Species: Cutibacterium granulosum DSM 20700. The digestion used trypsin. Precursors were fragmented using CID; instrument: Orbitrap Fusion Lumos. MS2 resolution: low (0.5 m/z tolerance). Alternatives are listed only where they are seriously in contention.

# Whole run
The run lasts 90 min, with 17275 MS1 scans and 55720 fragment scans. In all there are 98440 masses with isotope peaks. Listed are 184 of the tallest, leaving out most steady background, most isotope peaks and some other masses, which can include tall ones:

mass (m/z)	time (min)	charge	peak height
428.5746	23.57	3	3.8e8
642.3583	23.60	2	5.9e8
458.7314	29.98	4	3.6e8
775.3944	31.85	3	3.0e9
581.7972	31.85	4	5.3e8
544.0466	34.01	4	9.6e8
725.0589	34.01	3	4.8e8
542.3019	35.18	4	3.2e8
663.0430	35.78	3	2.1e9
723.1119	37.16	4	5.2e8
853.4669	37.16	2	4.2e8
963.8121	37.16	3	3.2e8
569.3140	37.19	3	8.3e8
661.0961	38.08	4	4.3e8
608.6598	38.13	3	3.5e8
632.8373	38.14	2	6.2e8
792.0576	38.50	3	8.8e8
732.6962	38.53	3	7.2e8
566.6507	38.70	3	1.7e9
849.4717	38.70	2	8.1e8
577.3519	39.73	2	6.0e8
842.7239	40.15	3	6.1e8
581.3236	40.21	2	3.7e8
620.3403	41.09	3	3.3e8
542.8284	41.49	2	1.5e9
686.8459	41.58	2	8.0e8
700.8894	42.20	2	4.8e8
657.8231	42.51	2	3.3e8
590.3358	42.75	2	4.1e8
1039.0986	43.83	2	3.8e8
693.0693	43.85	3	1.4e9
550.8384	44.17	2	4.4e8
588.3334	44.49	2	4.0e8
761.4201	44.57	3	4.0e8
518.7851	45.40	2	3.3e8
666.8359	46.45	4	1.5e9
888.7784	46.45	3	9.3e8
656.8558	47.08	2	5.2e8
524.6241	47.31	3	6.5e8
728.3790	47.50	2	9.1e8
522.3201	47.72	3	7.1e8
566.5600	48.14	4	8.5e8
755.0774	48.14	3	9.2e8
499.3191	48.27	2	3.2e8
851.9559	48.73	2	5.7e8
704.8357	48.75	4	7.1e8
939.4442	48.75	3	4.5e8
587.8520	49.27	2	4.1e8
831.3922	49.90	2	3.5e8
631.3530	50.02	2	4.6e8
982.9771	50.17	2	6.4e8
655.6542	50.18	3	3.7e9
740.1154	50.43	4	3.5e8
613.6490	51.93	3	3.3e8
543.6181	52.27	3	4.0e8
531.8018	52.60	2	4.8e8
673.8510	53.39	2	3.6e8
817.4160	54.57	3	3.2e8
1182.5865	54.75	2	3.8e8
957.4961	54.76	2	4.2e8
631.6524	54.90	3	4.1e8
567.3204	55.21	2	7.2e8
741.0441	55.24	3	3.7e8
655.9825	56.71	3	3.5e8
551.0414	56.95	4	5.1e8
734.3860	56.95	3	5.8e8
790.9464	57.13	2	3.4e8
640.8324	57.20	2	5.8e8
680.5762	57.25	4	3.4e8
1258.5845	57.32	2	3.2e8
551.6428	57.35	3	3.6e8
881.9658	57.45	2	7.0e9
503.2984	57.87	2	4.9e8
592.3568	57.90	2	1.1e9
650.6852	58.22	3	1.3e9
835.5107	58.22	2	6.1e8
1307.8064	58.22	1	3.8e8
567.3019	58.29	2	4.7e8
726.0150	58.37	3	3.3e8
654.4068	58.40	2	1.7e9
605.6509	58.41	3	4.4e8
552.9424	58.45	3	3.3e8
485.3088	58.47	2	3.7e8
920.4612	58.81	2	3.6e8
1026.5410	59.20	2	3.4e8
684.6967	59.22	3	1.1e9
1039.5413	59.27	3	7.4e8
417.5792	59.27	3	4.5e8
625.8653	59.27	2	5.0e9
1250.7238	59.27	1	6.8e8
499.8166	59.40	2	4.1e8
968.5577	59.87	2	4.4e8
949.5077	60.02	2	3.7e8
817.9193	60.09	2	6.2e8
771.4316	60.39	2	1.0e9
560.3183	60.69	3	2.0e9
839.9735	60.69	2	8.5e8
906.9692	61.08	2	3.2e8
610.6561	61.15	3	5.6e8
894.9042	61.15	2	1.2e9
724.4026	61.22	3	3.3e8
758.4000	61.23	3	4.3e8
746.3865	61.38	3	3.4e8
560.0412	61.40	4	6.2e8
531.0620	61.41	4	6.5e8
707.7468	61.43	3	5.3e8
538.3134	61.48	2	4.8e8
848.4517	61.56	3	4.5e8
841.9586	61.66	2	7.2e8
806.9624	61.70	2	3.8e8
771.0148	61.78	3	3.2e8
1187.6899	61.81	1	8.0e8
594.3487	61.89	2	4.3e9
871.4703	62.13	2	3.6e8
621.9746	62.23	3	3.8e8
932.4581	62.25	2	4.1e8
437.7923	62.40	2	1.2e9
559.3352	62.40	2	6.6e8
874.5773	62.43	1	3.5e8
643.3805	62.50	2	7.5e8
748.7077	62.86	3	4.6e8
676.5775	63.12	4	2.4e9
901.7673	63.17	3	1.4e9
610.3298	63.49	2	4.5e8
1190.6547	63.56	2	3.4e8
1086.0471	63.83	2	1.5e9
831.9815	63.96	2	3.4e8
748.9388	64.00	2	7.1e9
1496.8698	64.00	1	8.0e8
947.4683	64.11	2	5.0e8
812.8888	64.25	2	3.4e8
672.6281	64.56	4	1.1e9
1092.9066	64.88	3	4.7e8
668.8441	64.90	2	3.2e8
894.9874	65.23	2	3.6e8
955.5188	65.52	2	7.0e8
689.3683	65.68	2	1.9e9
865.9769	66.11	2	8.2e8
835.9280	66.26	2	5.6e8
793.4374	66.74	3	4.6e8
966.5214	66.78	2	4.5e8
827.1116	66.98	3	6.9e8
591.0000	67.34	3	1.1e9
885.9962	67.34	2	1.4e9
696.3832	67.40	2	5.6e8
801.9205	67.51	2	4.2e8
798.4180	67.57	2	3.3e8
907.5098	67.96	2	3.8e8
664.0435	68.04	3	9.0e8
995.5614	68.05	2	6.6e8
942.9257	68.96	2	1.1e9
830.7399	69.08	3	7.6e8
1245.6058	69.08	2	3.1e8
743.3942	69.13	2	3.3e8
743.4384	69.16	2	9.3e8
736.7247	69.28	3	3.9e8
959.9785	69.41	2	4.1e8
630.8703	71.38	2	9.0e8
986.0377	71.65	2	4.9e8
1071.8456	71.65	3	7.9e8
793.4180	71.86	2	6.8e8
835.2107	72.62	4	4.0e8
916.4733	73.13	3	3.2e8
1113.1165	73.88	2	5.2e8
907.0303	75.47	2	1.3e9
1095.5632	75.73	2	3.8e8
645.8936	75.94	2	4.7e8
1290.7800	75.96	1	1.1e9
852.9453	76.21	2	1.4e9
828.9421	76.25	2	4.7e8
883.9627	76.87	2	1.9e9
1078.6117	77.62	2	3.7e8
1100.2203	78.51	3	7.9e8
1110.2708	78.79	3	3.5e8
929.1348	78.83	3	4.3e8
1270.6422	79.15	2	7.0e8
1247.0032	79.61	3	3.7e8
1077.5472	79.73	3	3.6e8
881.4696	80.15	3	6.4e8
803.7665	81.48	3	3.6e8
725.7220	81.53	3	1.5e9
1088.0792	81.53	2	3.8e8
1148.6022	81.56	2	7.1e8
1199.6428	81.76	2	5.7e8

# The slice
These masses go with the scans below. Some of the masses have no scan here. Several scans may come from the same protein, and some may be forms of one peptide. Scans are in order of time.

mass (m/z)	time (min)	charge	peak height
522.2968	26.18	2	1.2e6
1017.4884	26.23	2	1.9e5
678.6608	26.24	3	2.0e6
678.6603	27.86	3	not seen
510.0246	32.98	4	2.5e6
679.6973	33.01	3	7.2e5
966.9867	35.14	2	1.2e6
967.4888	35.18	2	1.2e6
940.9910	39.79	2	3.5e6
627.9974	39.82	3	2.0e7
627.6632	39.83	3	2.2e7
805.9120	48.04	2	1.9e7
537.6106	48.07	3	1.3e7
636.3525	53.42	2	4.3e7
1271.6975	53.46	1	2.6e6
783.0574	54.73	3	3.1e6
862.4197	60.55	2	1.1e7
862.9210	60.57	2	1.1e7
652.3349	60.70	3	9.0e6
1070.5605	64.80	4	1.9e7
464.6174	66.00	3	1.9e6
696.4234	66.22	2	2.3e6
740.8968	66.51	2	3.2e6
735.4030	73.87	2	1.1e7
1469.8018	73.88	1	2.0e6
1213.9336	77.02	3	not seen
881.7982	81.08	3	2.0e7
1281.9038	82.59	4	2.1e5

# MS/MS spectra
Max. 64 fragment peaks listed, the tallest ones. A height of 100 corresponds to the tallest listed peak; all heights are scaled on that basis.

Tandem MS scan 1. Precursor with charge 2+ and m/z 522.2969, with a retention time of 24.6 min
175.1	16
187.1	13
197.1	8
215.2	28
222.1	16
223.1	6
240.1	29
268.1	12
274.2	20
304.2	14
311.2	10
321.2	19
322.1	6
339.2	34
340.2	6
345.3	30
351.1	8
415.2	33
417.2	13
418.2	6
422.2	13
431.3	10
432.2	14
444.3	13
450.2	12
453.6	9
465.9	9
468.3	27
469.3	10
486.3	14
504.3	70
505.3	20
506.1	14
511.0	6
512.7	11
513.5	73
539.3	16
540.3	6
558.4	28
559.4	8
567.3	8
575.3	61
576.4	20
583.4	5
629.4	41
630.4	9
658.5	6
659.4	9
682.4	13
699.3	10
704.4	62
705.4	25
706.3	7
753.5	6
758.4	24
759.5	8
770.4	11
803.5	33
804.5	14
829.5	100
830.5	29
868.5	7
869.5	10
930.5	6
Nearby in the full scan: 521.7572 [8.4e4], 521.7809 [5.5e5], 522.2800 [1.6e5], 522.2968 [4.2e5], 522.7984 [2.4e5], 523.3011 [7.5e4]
Identified fragments: y(1) = 175.1, y(2) = 274.2, y(3) = 345.3, y(4) = 444.3, y(5) = 558.4, y(6) = 629.4, y(7) = 758.4, y(8) = 829.5, y(9) = 930.5, y(9)++ = 465.9, b(2) = 215.2, b(4) = 415.2, b(5) = 486.3, b(7) = 699.3, b(8) = 770.4, b(9) = 869.5, b(2)-H2O = 197.1, b(3)-H2O = 268.1, b(5)-H2O = 468.3, b(6)-NH3 = 583.4, b(7)-NH3 = 682.4, b(8)-NH3 = 753.5, a(2) = 187.1, p-H2O++ = 513.5, b(5)-H2O isotope = 469.3, y(5) isotope = 559.4, y(6) isotope = 630.4, y(7) isotope = 759.5, y(8) isotope = 830.5
Best match: LTAEANVAVR, probability 99%

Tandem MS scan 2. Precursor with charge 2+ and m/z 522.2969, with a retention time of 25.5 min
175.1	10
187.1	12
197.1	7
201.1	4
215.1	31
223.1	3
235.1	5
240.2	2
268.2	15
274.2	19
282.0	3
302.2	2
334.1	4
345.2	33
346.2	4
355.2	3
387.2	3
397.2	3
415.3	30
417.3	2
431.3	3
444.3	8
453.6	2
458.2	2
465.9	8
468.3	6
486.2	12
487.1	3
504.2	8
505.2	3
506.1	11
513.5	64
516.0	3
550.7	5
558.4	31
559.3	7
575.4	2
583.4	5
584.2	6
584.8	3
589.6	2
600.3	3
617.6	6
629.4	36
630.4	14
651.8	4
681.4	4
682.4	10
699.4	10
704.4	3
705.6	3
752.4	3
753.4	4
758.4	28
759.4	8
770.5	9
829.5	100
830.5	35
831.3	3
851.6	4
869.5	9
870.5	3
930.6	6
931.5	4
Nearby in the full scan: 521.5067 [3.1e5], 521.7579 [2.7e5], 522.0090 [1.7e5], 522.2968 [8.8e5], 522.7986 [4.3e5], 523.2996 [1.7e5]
The same precursor as scan 1. Recurring here: scan 1's y(2), y(3), y(4), y(5), y(6), y(7), y(8) and y(9).
Identified fragments: y(1) = 175.1, y(2) = 274.2, y(3) = 345.2, y(4) = 444.3, y(5) = 558.4, y(6) = 629.4, y(7) = 758.4, y(8) = 829.5, y(9) = 930.6, b(2) = 215.1, b(4) = 415.3, b(5) = 486.2, b(6) = 600.3, b(7) = 699.4, b(8) = 770.5, b(9) = 869.5, b(2)-H2O = 197.1, b(3)-H2O = 268.2, b(4)-H2O = 397.2, b(5)-H2O = 468.3, b(6)-NH3 = 583.4, b(7)-H2O = 681.4, b(7)-NH3 = 682.4, b(8)-H2O = 752.4, b(8)-NH3 = 753.4, b(9)-H2O = 851.6, a(2) = 187.1, a(4) = 387.2, p-H2O++ = 513.5, b(5) isotope = 487.1, y(5) isotope = 559.3, y(6) isotope = 630.4, y(7) isotope = 759.4, y(8) isotope = 830.5, b(9) isotope = 870.5, y(9) isotope = 931.5
Best match: LTAEANVAVR, probability 99%

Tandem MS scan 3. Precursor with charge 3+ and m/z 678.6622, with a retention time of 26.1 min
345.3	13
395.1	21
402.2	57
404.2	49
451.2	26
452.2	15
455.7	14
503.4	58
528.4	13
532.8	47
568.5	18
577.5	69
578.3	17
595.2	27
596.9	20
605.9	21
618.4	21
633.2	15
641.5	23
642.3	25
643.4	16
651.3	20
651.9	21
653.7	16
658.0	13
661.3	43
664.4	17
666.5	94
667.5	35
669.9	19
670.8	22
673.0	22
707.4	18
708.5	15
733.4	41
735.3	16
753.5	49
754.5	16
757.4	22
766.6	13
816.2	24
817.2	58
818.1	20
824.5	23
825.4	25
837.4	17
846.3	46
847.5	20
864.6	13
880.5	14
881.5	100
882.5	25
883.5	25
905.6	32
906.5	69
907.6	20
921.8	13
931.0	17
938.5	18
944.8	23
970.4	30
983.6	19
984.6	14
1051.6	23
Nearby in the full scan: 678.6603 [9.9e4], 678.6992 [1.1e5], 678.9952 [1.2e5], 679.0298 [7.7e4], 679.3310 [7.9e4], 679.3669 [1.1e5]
Identified fragments: y(3) = 345.3, y(4) = 402.2, y(5) = 503.4, y(6) = 666.5, y(7) = 753.5, y(8) = 824.5, y(9) = 881.5, b(13)++ = 577.5, b(14)++ = 605.9, b(15)++ = 641.5, b(17)++ = 766.6, b(18)++ = 817.2, b(13)-H2O++ = 568.5, p-H2O+++ = 673.0, y(6) isotope = 667.5, y(7) isotope = 754.5, y(9) isotope = 882.5
Best match: HAQTGSASAGEGVGASYTGGLR, probability 90%

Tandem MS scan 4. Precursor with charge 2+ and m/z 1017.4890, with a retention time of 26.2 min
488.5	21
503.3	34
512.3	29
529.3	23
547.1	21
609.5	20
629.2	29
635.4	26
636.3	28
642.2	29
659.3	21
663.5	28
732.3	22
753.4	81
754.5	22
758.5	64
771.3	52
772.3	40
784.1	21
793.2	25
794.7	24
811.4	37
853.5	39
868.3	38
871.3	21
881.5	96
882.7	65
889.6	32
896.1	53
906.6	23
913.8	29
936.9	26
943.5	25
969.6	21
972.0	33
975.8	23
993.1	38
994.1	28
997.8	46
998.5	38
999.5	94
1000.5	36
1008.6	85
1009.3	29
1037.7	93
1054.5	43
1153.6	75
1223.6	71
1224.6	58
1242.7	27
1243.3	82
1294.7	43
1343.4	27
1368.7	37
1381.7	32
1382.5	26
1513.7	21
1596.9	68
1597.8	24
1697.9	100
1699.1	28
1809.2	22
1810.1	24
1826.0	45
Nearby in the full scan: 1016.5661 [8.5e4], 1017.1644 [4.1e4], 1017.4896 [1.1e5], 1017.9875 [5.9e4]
The same neutral mass as scan 3, in a different charge state and at about the same time. The peaks in common include that scan's y(5), y(7) and y(9).
Identified fragments: y(5) = 503.3, y(7) = 753.4, y(9) = 881.5, y(11) = 1037.7, y(13) = 1223.6, y(14) = 1294.7, y(15) = 1381.7, y(18) = 1596.9, y(19) = 1697.9, y(20) = 1826.0, y(20)++ = 913.8, b(9) = 811.4, b(10) = 868.3, b(12) = 1054.5, b(13) = 1153.6, b(16) = 1368.7, b(7)-H2O = 635.4, b(7)-NH3 = 636.3, b(17)-H2O = 1513.7, a(11) = 969.6, p-H2O++ = 1008.6, y(7) isotope = 754.5, y(9) isotope = 882.7, y(13) isotope = 1224.6, y(18) isotope = 1597.8, y(19) isotope = 1699.1
Best match: HAQTGSASAGEGVGASYTGGLR, probability 99%

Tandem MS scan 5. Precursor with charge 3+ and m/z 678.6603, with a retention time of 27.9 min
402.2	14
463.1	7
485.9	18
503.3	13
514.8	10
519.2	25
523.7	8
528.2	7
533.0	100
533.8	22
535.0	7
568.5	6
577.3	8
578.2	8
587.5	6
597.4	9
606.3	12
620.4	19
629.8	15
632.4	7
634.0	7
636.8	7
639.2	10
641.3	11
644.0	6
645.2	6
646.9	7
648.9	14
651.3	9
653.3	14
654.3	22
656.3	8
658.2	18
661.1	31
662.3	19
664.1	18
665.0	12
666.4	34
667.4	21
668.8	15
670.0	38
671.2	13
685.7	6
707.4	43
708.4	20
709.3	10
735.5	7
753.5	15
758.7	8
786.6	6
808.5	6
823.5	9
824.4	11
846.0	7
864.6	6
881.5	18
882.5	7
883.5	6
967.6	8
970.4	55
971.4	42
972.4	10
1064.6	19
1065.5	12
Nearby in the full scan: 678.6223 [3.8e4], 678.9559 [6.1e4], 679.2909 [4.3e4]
The same neutral mass as scan 4, at another charge, but 2 min later. Recurring here: that scan's y(5), y(7) and y(9).
Identified fragments: y(4) = 402.2, y(5) = 503.3, y(6) = 666.4, y(7) = 753.5, y(8) = 824.4, y(9) = 881.5, b(7) = 653.3, b(13)++ = 577.3, b(15)++ = 641.3, y(7)-H2O = 735.5, y(9) isotope = 882.5
Best match: HAQTGSASAGEGVGASYTGGLR, probability 90%

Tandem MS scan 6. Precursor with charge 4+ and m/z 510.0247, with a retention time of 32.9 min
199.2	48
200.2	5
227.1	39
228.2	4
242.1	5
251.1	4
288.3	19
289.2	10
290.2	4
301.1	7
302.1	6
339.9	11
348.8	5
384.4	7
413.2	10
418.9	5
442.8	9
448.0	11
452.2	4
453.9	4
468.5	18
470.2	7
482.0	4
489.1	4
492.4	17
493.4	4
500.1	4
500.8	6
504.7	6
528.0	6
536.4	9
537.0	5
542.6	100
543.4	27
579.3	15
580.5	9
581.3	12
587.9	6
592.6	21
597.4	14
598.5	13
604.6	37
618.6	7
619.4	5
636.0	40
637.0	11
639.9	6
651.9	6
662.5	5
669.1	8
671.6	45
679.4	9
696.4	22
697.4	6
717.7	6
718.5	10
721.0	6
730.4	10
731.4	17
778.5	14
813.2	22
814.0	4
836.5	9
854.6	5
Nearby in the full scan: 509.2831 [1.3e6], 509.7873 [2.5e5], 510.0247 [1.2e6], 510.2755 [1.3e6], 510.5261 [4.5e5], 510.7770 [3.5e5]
Identified fragments: y(7)++ = 442.8, y(10)++ = 592.6, y(11)++ = 636.0, y(12)++ = 671.6, y(13)++ = 721.0, y(15)++ = 813.2, y(17)+++ = 604.6, b(2) = 227.1, b(4) = 413.2, b(6) = 597.4, b(7) = 696.4, b(11)++ = 528.0, b(6)-H2O = 579.3, b(9)-H2O = 836.5, b(10)-H2O++ = 468.5, a(2) = 199.2, y(8)++ or b(5)-H2O = 492.4, y(15)+++ or y(9)++ = 542.6, b(7) isotope = 697.4
Best match: LIADPSVASVTVEGEHTRR, probability 99%

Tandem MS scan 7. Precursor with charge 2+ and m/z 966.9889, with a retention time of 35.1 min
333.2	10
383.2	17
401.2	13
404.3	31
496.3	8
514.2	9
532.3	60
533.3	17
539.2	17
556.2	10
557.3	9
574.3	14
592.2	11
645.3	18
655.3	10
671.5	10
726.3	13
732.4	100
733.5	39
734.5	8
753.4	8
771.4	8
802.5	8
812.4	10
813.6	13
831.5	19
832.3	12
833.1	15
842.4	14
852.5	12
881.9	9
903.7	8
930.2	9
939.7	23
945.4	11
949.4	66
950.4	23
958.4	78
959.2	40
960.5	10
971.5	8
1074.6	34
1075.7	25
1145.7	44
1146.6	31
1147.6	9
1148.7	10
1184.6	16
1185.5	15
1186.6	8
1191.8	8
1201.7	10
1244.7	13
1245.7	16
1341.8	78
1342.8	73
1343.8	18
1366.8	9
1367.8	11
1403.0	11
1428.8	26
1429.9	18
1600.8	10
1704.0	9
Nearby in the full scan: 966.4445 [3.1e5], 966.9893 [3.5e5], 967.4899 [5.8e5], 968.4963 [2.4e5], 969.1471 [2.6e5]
Identified fragments: y(3) = 333.2, y(4) = 404.3, y(5) = 532.3, y(6) = 645.3, y(7) = 732.4, y(8) = 831.5, y(10) = 1074.6, y(11) = 1145.7, y(12) = 1244.7, y(13) = 1341.8, y(13)++ = 671.5, y(14) = 1428.8, y(17) = 1704.0, y(17)++ = 852.5, b(6) = 592.2, b(12) = 1201.7, b(16) = 1600.8, y(8)-H2O = 813.6, b(4)-NH3 = 401.2, b(6)-H2O = 574.3, b(8)-NH3 = 771.4, b(9)-NH3 = 842.4, b(12)-NH3 = 1184.6, p-H2O++ = 958.4, y(5) isotope = 533.3, y(7) isotope = 733.5, y(8) isotope = 832.3, y(10) isotope = 1075.7, y(11) isotope = 1146.6, b(12)-NH3 isotope = 1185.5, y(13) isotope = 1342.8, y(14) isotope = 1429.9
Best match: QTSTSSPVADQVSIQATGR, probability 99%

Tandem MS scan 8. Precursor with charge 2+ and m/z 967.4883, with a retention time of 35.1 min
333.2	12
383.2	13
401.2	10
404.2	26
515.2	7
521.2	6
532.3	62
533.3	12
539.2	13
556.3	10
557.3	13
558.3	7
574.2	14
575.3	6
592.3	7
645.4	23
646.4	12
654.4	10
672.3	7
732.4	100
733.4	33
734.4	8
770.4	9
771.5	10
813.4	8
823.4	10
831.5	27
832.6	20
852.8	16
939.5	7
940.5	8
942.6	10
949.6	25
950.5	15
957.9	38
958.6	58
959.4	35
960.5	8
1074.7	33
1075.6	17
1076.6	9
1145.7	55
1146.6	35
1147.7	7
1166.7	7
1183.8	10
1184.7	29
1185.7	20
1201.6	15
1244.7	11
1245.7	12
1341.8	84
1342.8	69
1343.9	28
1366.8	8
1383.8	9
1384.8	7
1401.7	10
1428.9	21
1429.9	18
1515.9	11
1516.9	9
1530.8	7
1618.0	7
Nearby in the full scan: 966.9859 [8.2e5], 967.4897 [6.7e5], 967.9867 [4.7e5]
Identified fragments: y(3) = 333.2, y(4) = 404.2, y(5) = 532.3, y(6) = 645.4, y(7) = 732.4, y(8) = 831.5, y(10) = 1074.7, y(11) = 1145.7, y(12) = 1244.7, y(13) = 1341.8, y(14) = 1428.9, y(15) = 1515.9, y(17)++ = 852.8, b(6) = 592.3, b(12) = 1201.6, b(14) = 1401.7, y(5)-NH3 = 515.2, y(8)-H2O = 813.4, y(9)-NH3 = 942.6, b(4)-NH3 = 401.2, b(6)-H2O = 574.2, b(7)-NH3 = 672.3, b(8)-H2O = 770.4, b(8)-NH3 = 771.5, b(14)-H2O = 1383.8, p-H2O++ = 957.9, y(5) isotope = 533.3, y(6) isotope = 646.4, y(7) isotope = 733.4, y(10) isotope = 1075.6, y(11) isotope = 1146.6, y(13) isotope = 1342.8, y(14) isotope = 1429.9, y(15) isotope = 1516.9
Best match: QTSTSSPVADQVSIQATGR selected as M+1, probability 99%

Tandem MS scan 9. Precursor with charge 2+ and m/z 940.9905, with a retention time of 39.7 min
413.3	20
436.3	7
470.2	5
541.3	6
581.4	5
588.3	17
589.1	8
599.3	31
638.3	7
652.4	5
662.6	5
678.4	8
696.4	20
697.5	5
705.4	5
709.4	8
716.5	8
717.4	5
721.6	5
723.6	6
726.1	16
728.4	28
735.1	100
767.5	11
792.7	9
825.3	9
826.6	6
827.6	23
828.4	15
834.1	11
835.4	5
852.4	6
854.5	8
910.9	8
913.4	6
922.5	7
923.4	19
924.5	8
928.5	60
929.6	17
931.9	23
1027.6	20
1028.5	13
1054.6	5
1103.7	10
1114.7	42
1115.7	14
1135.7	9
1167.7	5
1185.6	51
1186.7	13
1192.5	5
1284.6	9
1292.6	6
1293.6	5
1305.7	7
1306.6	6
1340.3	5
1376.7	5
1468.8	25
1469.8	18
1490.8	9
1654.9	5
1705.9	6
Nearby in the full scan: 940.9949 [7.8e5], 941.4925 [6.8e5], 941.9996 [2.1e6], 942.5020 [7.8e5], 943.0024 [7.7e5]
Identified fragments: y(5) = 599.3, y(6) = 728.4, y(8) = 928.5, y(9) = 1027.6, y(10) = 1114.7, y(11) = 1185.6, y(12) = 1284.6, y(14)++ = 735.1, y(15)++ = 792.7, y(16) = 1654.9, b(7) = 696.4, b(8) = 767.5, b(9) = 854.5, b(11) = 1054.6, y(5)-H2O = 581.4, y(11)-H2O = 1167.7, y(14)-H2O++ = 726.1, b(7)-H2O = 678.4, b(12)-H2O = 1135.7, a(9) = 826.6, y(3) or b(4) = 413.3, y(14) or b(15) = 1468.8, p-H2O++ = 931.9, b(7) isotope = 697.5, y(8) isotope = 929.6, y(9) isotope = 1028.5, y(10) isotope = 1115.7, y(11) isotope = 1186.7
Best match: LIADPSVASVTVEGEHTR, probability 99%

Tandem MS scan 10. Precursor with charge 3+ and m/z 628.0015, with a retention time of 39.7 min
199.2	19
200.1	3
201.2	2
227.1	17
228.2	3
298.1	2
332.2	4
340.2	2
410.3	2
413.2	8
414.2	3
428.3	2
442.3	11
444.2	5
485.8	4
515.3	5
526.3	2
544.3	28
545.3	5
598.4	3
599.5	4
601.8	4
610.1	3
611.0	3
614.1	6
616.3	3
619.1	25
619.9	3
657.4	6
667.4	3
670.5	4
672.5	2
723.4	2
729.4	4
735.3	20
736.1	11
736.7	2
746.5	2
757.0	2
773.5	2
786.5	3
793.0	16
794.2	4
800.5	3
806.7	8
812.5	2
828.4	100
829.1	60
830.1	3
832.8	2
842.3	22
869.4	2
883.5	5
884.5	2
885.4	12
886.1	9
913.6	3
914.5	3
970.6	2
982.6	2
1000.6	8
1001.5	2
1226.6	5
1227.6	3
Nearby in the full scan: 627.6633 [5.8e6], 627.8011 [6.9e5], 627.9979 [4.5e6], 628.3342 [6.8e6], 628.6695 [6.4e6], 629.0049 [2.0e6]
Identified fragments: y(16)++ = 828.4, b(2) = 227.1, b(3) = 298.1, b(14)++ = 670.5, a(2) = 199.2, y(14)++ or b(15)++ = 735.3
Best match: LIADPSVASVTVEGEHTR selected as M+1, probability 25%

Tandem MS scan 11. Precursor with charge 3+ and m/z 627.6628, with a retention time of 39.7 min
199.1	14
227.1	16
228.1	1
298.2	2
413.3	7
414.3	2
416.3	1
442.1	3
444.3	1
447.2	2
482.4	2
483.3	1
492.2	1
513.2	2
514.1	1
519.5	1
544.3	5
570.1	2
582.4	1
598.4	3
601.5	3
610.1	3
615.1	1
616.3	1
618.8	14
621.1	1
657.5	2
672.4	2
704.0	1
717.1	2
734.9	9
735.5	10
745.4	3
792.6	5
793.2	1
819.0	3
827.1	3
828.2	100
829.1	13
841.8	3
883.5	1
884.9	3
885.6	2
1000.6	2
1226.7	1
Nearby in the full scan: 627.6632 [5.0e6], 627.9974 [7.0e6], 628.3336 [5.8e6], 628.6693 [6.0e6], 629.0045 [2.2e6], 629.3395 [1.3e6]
Identified fragments: y(15)++ = 792.6, y(16)++ = 828.2, y(17)++ = 884.9, b(2) = 227.1, y(16)-H2O++ = 819.0, a(2) = 199.1, a(5) = 482.4, y(14)++ or b(15)++ = 734.9
Best match: LIADPSVASVTVEGEHTR, probability 90%

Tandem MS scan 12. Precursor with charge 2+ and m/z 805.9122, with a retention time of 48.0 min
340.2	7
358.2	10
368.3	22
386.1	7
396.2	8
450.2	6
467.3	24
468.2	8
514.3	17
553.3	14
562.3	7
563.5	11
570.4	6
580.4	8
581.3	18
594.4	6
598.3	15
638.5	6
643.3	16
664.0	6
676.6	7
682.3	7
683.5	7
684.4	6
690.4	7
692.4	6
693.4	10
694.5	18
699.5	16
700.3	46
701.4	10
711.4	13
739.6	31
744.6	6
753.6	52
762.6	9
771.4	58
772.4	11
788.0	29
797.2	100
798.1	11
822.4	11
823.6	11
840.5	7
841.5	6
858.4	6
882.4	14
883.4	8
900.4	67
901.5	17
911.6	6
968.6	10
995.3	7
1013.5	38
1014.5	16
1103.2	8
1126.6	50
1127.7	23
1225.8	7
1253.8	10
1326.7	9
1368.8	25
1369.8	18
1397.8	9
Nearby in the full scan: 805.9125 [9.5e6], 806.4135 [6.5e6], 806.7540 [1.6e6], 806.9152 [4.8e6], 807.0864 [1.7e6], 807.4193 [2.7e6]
Identified fragments: y(4) = 514.3, y(5) = 643.3, y(6) = 700.3, y(7) = 771.4, y(8) = 900.4, y(9) = 1013.5, y(10) = 1126.6, y(12) = 1326.7, y(12)++ = 664.0, y(13) = 1397.8, y(13)++ = 699.5, b(6) = 598.3, b(7) = 711.4, b(8) = 840.5, b(9) = 911.6, b(10) = 968.6, b(12) = 1253.8, b(13) = 1368.8, b(14)++ = 753.6, y(3)-H2O = 340.2, y(6)-H2O = 682.3, y(8)-H2O = 882.4, y(13)-H2O++ = 690.4, b(4)-H2O = 368.3, b(5)-H2O = 467.3, b(6)-H2O = 580.4, b(6)-NH3 = 581.3, b(7)-H2O = 693.4, b(7)-NH3 = 694.5, a(6) = 570.4, y(3) or a(4) = 358.2, p-H2O++ = 797.2, y(6) isotope = 701.4, y(7) isotope = 772.4, y(8) isotope = 901.5, y(9) isotope = 1014.5, y(10) isotope = 1127.7, b(13) isotope = 1369.8
Best match: NVATVLLEAGERDHS, probability 99%

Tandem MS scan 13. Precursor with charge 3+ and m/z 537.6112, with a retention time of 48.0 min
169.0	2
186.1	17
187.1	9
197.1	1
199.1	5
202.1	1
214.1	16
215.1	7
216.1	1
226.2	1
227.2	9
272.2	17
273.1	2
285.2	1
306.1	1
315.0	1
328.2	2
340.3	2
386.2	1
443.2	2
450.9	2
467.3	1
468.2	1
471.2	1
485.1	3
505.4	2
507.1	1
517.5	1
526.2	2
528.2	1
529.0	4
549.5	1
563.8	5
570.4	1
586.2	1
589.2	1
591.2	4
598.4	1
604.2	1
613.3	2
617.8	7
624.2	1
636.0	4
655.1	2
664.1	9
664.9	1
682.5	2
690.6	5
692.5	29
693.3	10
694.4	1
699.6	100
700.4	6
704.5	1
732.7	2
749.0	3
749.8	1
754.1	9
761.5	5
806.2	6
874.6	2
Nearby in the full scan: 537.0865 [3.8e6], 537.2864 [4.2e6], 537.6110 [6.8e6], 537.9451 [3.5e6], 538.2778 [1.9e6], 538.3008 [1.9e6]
Identified fragments: y(10)++ = 563.8, y(12)++ = 664.1, y(13)++ = 699.6, y(14)++ = 749.0, b(2) = 214.1, y(13)-H2O++ = 690.6, a(2) = 186.1
Best match: NVATVLLEAGERDHS, probability 99%

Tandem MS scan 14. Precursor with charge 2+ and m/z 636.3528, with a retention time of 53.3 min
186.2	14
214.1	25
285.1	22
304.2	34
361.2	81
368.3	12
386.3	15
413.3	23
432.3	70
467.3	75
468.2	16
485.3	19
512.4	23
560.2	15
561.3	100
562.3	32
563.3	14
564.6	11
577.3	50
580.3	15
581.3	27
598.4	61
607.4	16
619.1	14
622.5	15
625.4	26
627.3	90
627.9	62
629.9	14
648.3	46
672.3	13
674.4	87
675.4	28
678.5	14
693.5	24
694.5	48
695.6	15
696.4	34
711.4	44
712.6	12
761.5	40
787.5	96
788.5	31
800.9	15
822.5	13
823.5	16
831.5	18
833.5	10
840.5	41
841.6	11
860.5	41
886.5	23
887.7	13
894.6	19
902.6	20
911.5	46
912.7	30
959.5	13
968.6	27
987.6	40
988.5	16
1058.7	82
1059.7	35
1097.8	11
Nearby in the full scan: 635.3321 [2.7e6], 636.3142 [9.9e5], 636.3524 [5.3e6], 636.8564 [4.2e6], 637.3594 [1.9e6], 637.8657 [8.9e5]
Relative to scan 12, the neutral mass is about 339.12 Da lighter. The peaks in common include that scan's b(6), b(7), b(8), b(9) and b(10). Shifted by that mass: that scan's y(5) to 304.2 (y(2) here), y(6) to 361.2 (y(3) here), y(7) to 432.3 (y(4) here), y(8) to 561.3 (y(5) here), y(9) to 674.4 (y(6) here).
Identified fragments: y(2) = 304.2, y(3) = 361.2, y(4) = 432.3, y(5) = 561.3, y(6) = 674.4, y(7) = 787.5, y(8) = 886.5, y(9) = 987.6, y(10) = 1058.7, b(2) = 214.1, b(3) = 285.1, b(4) = 386.3, b(5) = 485.3, b(6) = 598.4, b(7) = 711.4, b(8) = 840.5, b(9) = 911.5, b(10) = 968.6, b(4)-H2O = 368.3, b(5)-H2O = 467.3, b(6)-H2O = 580.3, b(6)-NH3 = 581.3, b(7)-H2O = 693.5, b(7)-NH3 = 694.5, b(8)-H2O = 822.5, b(8)-NH3 = 823.5, b(9)-NH3 = 894.6, a(2) = 186.2, p-H2O++ = 627.3, y(5) isotope = 562.3, y(6) isotope = 675.4, b(7)-NH3 isotope = 695.6, b(7) isotope = 712.6, y(7) isotope = 788.5, b(8) isotope = 841.6, y(8) isotope = 887.7, b(9) isotope = 912.7, y(9) isotope = 988.5, y(10) isotope = 1059.7
Best match: NVATVLLEAGER, probability 99%

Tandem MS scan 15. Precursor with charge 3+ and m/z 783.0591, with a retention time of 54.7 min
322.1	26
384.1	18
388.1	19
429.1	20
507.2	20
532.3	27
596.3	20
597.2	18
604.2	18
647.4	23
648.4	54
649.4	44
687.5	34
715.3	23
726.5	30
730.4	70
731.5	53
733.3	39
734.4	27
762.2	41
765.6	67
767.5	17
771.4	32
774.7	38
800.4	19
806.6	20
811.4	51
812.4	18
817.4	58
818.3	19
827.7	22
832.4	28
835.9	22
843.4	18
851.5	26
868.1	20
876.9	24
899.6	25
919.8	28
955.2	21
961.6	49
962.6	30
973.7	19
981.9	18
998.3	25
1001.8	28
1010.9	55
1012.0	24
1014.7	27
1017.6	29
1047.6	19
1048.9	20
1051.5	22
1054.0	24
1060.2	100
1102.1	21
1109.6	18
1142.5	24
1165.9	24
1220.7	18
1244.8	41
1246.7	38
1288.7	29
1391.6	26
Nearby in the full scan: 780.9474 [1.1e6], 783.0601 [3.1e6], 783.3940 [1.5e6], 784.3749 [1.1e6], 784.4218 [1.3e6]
Identified fragments: y(7) = 806.6, y(9)++ = 532.3, y(13) = 1391.6, y(15)++ = 774.7, y(17)+++ = 596.3, y(20)++ = 1054.0, b(7) = 800.4, b(10)++ = 507.2, b(15)++ = 771.4, b(20)++ = 1051.5, b(13)+++ or b(8)++ = 429.1
Best match: [Gln->pyro-Glu]-QEALHHTGVGALSEQRAMTTAR, probability 40%

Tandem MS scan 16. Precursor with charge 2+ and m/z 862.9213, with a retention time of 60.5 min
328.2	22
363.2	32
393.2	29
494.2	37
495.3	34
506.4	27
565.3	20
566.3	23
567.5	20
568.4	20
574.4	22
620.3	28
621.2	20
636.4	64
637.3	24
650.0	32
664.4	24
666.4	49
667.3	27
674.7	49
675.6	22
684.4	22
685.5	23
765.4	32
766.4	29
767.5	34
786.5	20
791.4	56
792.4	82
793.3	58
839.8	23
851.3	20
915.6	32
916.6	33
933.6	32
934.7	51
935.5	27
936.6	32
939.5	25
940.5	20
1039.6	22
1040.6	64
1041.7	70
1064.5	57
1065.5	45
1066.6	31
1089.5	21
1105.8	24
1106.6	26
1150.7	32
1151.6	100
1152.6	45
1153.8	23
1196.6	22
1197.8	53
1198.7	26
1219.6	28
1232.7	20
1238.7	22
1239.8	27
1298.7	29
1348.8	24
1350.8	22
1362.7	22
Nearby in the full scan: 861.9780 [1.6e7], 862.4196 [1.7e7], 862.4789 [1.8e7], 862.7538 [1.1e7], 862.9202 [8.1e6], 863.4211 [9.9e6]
Identified fragments: y(3) = 363.2, y(4) = 494.2, y(5) = 565.3, y(6) = 636.4, y(7) = 765.4, y(9) = 935.5, y(10) = 1064.5, y(11) = 1151.6, b(6) = 574.4, b(11) = 1089.5, b(14) = 1362.7, y(6) isotope = 637.3, y(10) isotope = 1065.5, y(11) isotope = 1152.6
Best match: TSSNAISQ[Deamidated]AVEAAMTSR, probability 70% / TSSNAISQAVEAAMTSR selected as M+1, probability 5%
The 1 Da shift has two readings: isotope or deamidation.

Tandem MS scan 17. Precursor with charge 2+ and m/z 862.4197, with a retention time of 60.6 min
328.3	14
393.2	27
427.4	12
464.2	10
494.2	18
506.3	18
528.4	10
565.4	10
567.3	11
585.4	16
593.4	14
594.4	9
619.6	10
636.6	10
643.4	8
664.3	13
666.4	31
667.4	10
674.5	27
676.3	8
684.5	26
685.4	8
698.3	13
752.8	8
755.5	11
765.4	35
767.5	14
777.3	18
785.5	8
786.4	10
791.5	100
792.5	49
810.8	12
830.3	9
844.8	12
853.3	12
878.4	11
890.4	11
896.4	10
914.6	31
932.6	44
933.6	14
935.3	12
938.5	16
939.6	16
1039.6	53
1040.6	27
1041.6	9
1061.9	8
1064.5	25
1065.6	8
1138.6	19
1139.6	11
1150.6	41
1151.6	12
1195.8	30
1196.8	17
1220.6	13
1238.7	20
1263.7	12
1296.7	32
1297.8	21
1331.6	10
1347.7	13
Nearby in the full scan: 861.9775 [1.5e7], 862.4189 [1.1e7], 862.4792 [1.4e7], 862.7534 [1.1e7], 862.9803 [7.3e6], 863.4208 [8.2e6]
Identified fragments: y(4) = 494.2, y(5) = 565.4, y(6) = 636.6, y(7) = 765.4, y(9) = 935.3, y(11) = 1150.6, y(12) = 1263.7, b(7)-H2O = 643.4, y(11) isotope = 1151.6
Best match: TSSNAISQAVEAAMTSR, probability 90%

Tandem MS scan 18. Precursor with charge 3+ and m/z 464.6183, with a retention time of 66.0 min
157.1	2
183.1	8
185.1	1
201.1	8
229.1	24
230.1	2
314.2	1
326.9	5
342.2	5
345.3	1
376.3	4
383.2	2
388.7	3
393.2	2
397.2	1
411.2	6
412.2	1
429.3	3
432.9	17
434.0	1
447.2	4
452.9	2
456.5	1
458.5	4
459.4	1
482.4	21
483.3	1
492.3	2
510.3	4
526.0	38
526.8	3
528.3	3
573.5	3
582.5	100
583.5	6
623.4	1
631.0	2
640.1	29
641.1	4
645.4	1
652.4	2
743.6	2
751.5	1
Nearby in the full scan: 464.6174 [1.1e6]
Identified fragments: y(6) = 652.4, y(6)++ = 326.9, y(7) = 751.5, y(7)++ = 376.3, y(8)++ = 432.9, y(9)++ = 482.4, y(10)++ = 526.0, y(11)++ = 582.5, y(12)++ = 640.1, b(2) = 229.1, b(3) = 342.2, b(4) = 429.3, b(5) = 528.3, y(11)-H2O++ = 573.5, y(12)-H2O++ = 631.0, b(4)-H2O = 411.2, b(5)-H2O = 510.3, a(2) = 201.1, b(4)-H2O isotope = 412.2
Best match: LDLSVLVGHIAVR, probability 99%

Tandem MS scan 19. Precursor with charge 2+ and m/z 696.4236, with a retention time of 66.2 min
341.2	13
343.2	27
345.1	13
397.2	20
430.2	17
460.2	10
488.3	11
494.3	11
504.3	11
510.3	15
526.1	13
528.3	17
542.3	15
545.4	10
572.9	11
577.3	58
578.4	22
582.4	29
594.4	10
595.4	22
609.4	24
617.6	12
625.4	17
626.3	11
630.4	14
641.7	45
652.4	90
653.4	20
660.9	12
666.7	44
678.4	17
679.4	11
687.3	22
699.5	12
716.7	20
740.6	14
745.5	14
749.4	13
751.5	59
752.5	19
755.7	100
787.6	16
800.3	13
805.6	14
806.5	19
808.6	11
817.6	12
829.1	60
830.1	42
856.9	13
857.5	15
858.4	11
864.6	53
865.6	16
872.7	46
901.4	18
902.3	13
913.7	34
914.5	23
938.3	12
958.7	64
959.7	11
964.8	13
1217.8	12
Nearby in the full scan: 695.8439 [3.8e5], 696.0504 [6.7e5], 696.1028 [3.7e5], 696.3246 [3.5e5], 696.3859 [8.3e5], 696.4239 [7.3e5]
Same neutral mass as scan 18, at another charge and at about the same time. The peaks in common include scan 18's b(5), y(6), y(7), y(10)++ and y(11)++.
Identified fragments: y(3) = 345.1, y(5) = 595.4, y(6) = 652.4, y(7) = 751.5, y(8) = 864.6, y(10)++ = 526.1, y(11)++ = 582.4, b(5) = 528.3, b(7) = 740.6, b(12) = 1217.8, b(5)-H2O = 510.3, y(6) isotope = 653.4, y(7) isotope = 752.5, y(8) isotope = 865.6
Best match: LDLSVLVGHIAVR, probability 99%

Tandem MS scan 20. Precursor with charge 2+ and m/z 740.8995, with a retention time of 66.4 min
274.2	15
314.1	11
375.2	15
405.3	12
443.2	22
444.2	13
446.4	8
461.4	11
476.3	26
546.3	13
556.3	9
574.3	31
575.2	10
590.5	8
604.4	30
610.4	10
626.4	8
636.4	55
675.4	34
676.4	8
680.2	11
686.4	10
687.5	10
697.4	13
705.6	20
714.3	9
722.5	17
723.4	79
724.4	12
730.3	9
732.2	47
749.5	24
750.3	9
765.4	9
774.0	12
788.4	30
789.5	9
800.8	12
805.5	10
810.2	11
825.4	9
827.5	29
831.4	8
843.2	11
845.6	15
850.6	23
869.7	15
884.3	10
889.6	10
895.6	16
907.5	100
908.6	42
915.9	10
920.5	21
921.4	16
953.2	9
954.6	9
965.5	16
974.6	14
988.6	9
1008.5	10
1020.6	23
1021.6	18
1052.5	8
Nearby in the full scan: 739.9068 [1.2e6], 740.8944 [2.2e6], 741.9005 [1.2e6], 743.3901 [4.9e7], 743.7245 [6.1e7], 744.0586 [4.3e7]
Identified fragments: y(2) = 274.2, y(3) = 375.2, y(4) = 476.3, y(5) = 636.4, y(6) = 749.5, y(7) = 850.6, y(8) = 907.5, y(9) = 1020.6, b(4) = 461.4, b(5) = 574.3, b(8) = 845.6, b(4)-H2O = 443.2, b(5)-H2O = 556.3, b(7)-H2O = 714.3, b(8)-H2O = 827.5, a(5) = 546.3, p-H2O++ = 732.2, b(5) isotope = 575.2, y(6) isotope = 750.3, y(8) isotope = 908.6, y(9) isotope = 1021.6
Best match: EAFLLGTIC[Carbamidomethyl]TTVR, probability 99%

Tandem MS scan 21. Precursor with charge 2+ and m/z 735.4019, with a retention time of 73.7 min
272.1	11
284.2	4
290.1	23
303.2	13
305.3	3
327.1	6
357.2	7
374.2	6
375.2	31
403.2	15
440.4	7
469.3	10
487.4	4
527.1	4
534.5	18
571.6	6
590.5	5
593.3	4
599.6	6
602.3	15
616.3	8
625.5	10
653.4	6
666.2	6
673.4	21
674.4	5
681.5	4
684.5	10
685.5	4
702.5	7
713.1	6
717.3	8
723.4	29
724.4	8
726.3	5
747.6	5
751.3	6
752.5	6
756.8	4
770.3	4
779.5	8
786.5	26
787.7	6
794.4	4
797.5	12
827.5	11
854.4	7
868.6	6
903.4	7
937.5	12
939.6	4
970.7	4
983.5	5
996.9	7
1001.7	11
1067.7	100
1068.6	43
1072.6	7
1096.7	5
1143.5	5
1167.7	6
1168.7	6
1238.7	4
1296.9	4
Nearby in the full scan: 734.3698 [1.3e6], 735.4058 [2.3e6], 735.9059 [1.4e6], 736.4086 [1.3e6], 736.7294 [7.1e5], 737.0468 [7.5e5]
Identified fragments: y(3) = 303.2, y(4) = 374.2, y(5) = 487.4, y(6) = 602.3, y(7) = 673.4, y(8) = 786.5, y(10) = 970.7, y(11) = 1067.7, y(11)++ = 534.5, b(3) = 290.1, b(4) = 403.2, b(7) = 684.5, b(8) = 797.5, b(9) = 868.6, b(10) = 983.5, b(11) = 1096.7, b(12) = 1167.7, b(13) = 1238.7, y(4)-NH3 = 357.2, y(5)-H2O = 469.3, b(3)-H2O = 272.1, b(8)-H2O = 779.5, a(4) = 375.2, y(7) isotope = 674.4, b(7) isotope = 685.5, y(8) isotope = 787.7, y(11) isotope = 1068.6
Best match: SSDIPAILADLAAGR, probability 99%

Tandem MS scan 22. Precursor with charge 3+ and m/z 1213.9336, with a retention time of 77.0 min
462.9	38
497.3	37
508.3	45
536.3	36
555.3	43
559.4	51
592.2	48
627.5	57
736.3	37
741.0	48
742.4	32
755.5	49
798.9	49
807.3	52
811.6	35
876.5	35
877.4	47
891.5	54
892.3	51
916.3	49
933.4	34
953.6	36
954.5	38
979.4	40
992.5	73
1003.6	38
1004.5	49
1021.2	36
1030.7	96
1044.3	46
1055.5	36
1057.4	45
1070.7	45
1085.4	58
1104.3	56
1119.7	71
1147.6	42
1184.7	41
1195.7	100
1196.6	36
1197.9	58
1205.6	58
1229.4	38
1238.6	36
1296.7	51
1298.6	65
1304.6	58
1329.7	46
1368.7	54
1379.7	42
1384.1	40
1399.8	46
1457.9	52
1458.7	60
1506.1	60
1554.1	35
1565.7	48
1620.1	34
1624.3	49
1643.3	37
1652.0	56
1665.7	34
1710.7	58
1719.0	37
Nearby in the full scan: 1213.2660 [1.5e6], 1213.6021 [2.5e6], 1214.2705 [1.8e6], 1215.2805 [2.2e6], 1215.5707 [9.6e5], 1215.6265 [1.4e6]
Identified fragments: no assignments
Best match: no reliable match

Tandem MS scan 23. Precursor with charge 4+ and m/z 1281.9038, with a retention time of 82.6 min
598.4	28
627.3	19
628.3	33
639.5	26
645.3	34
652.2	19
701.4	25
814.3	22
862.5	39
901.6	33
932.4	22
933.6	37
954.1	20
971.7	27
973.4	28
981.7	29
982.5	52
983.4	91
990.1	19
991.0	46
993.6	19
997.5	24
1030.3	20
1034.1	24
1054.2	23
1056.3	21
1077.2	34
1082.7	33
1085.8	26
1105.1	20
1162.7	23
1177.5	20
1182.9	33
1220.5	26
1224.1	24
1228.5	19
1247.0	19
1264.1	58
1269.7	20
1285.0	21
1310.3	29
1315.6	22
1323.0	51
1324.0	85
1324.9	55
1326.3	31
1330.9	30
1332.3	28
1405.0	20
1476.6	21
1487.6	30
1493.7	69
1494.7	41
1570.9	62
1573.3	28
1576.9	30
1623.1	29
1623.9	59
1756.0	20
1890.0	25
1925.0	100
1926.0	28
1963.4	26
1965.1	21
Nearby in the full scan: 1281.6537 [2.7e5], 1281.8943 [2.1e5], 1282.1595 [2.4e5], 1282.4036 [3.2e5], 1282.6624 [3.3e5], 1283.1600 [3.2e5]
Identified fragments: no assignments
Best match: no confident match

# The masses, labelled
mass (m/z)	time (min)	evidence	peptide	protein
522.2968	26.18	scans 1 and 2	LTAEANVAVR	Adhesin domain-containing protein (U1EVD7)
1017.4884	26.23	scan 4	HAQTGSASAGEGVGASYTGGLR	Adhesin domain-containing protein (U1EVD7)
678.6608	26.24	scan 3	HAQTGSASAGEGVGASYTGGLR	Adhesin domain-containing protein (U1EVD7)
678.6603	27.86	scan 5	HAQTGSASAGEGVGASYTGGLR	Adhesin domain-containing protein (U1EVD7)
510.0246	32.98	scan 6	LIADPSVASVTVEGEHTRR	a variant or close relative of Adhesin domain-containing protein (U1EVD7)
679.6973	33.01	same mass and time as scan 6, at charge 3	LIADPSVASVTVEGEHTRR	a variant or close relative of Adhesin domain-containing protein (U1EVD7)
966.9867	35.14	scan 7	QTSTSSPVADQVSIQATGR	Adhesin domain-containing protein (U1EVD7)
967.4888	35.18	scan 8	QTSTSSPVADQVSIQATGR selected as M+1	Adhesin domain-containing protein (U1EVD7)
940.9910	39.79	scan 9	LIADPSVASVTVEGEHTR	a variant or close relative of Adhesin domain-containing protein (U1EVD7)
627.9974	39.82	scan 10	LIADPSVASVTVEGEHTR selected as M+1 (only a guess)	a variant or close relative of Adhesin domain-containing protein (U1EVD7), if the peptide is right
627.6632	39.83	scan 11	LIADPSVASVTVEGEHTR	a variant or close relative of Adhesin domain-containing protein (U1EVD7)
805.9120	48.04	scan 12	NVATVLLEAGERDHS	UDP-N-acetylglucosamine 2-epimerase (A0A9X5LSY9)
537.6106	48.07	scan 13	NVATVLLEAGERDHS	UDP-N-acetylglucosamine 2-epimerase (A0A9X5LSY9)
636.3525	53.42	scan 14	NVATVLLEAGER	UDP-N-acetylglucosamine 2-epimerase (A0A9X5LSY9)
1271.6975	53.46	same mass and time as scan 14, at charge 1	NVATVLLEAGER	UDP-N-acetylglucosamine 2-epimerase (A0A9X5LSY9)
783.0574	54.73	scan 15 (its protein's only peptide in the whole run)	[Gln->pyro-Glu]-QEALHHTGVGALSEQRAMTTAR (only a guess)	ComEC/Rec2-like protein (U1GCG1), if the peptide is right (rests on one peptide)
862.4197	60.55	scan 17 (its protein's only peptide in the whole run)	TSSNAISQAVEAAMTSR	Uncharacterized protein (U1FCT8) (rests on one peptide)
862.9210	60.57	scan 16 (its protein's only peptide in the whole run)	TSSNAISQ[Deamidated]AVEAAMTSR (uncertain)	Uncharacterized protein (U1FCT8), if the peptide is right (rests on one peptide)
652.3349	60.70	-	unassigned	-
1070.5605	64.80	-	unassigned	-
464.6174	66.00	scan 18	LDLSVLVGHIAVR	Adhesin domain-containing protein (U1EVD7)
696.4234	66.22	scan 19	LDLSVLVGHIAVR	Adhesin domain-containing protein (U1EVD7)
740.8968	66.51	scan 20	EAFLLGTIC[Carbamidomethyl]TTVR	UDP-N-acetylglucosamine 2-epimerase (A0A9X5LSY9)
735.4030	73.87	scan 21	SSDIPAILADLAAGR	Adhesin domain-containing protein (U1EVD7)
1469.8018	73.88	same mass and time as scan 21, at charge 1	SSDIPAILADLAAGR	Adhesin domain-containing protein (U1EVD7)
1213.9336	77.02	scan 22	unassigned	-
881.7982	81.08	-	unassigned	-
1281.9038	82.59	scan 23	unassigned	-

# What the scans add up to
- Scans 1, 2, 3, 4, 5, 6, 7, 8, 9, 11, 18, 19 and 21: 7 peptides of Adhesin domain-containing protein (H641_07917, U1EVD7) or of its close relatives. Scan 10 may belong here too.
- Scans 12, 13, 14 and 20: 3 peptides of UDP-N-acetylglucosamine 2-epimerase (L860_08790, A0A9X5LSY9). These scans cover residues 283-295 and 343-357 of its 357 residues.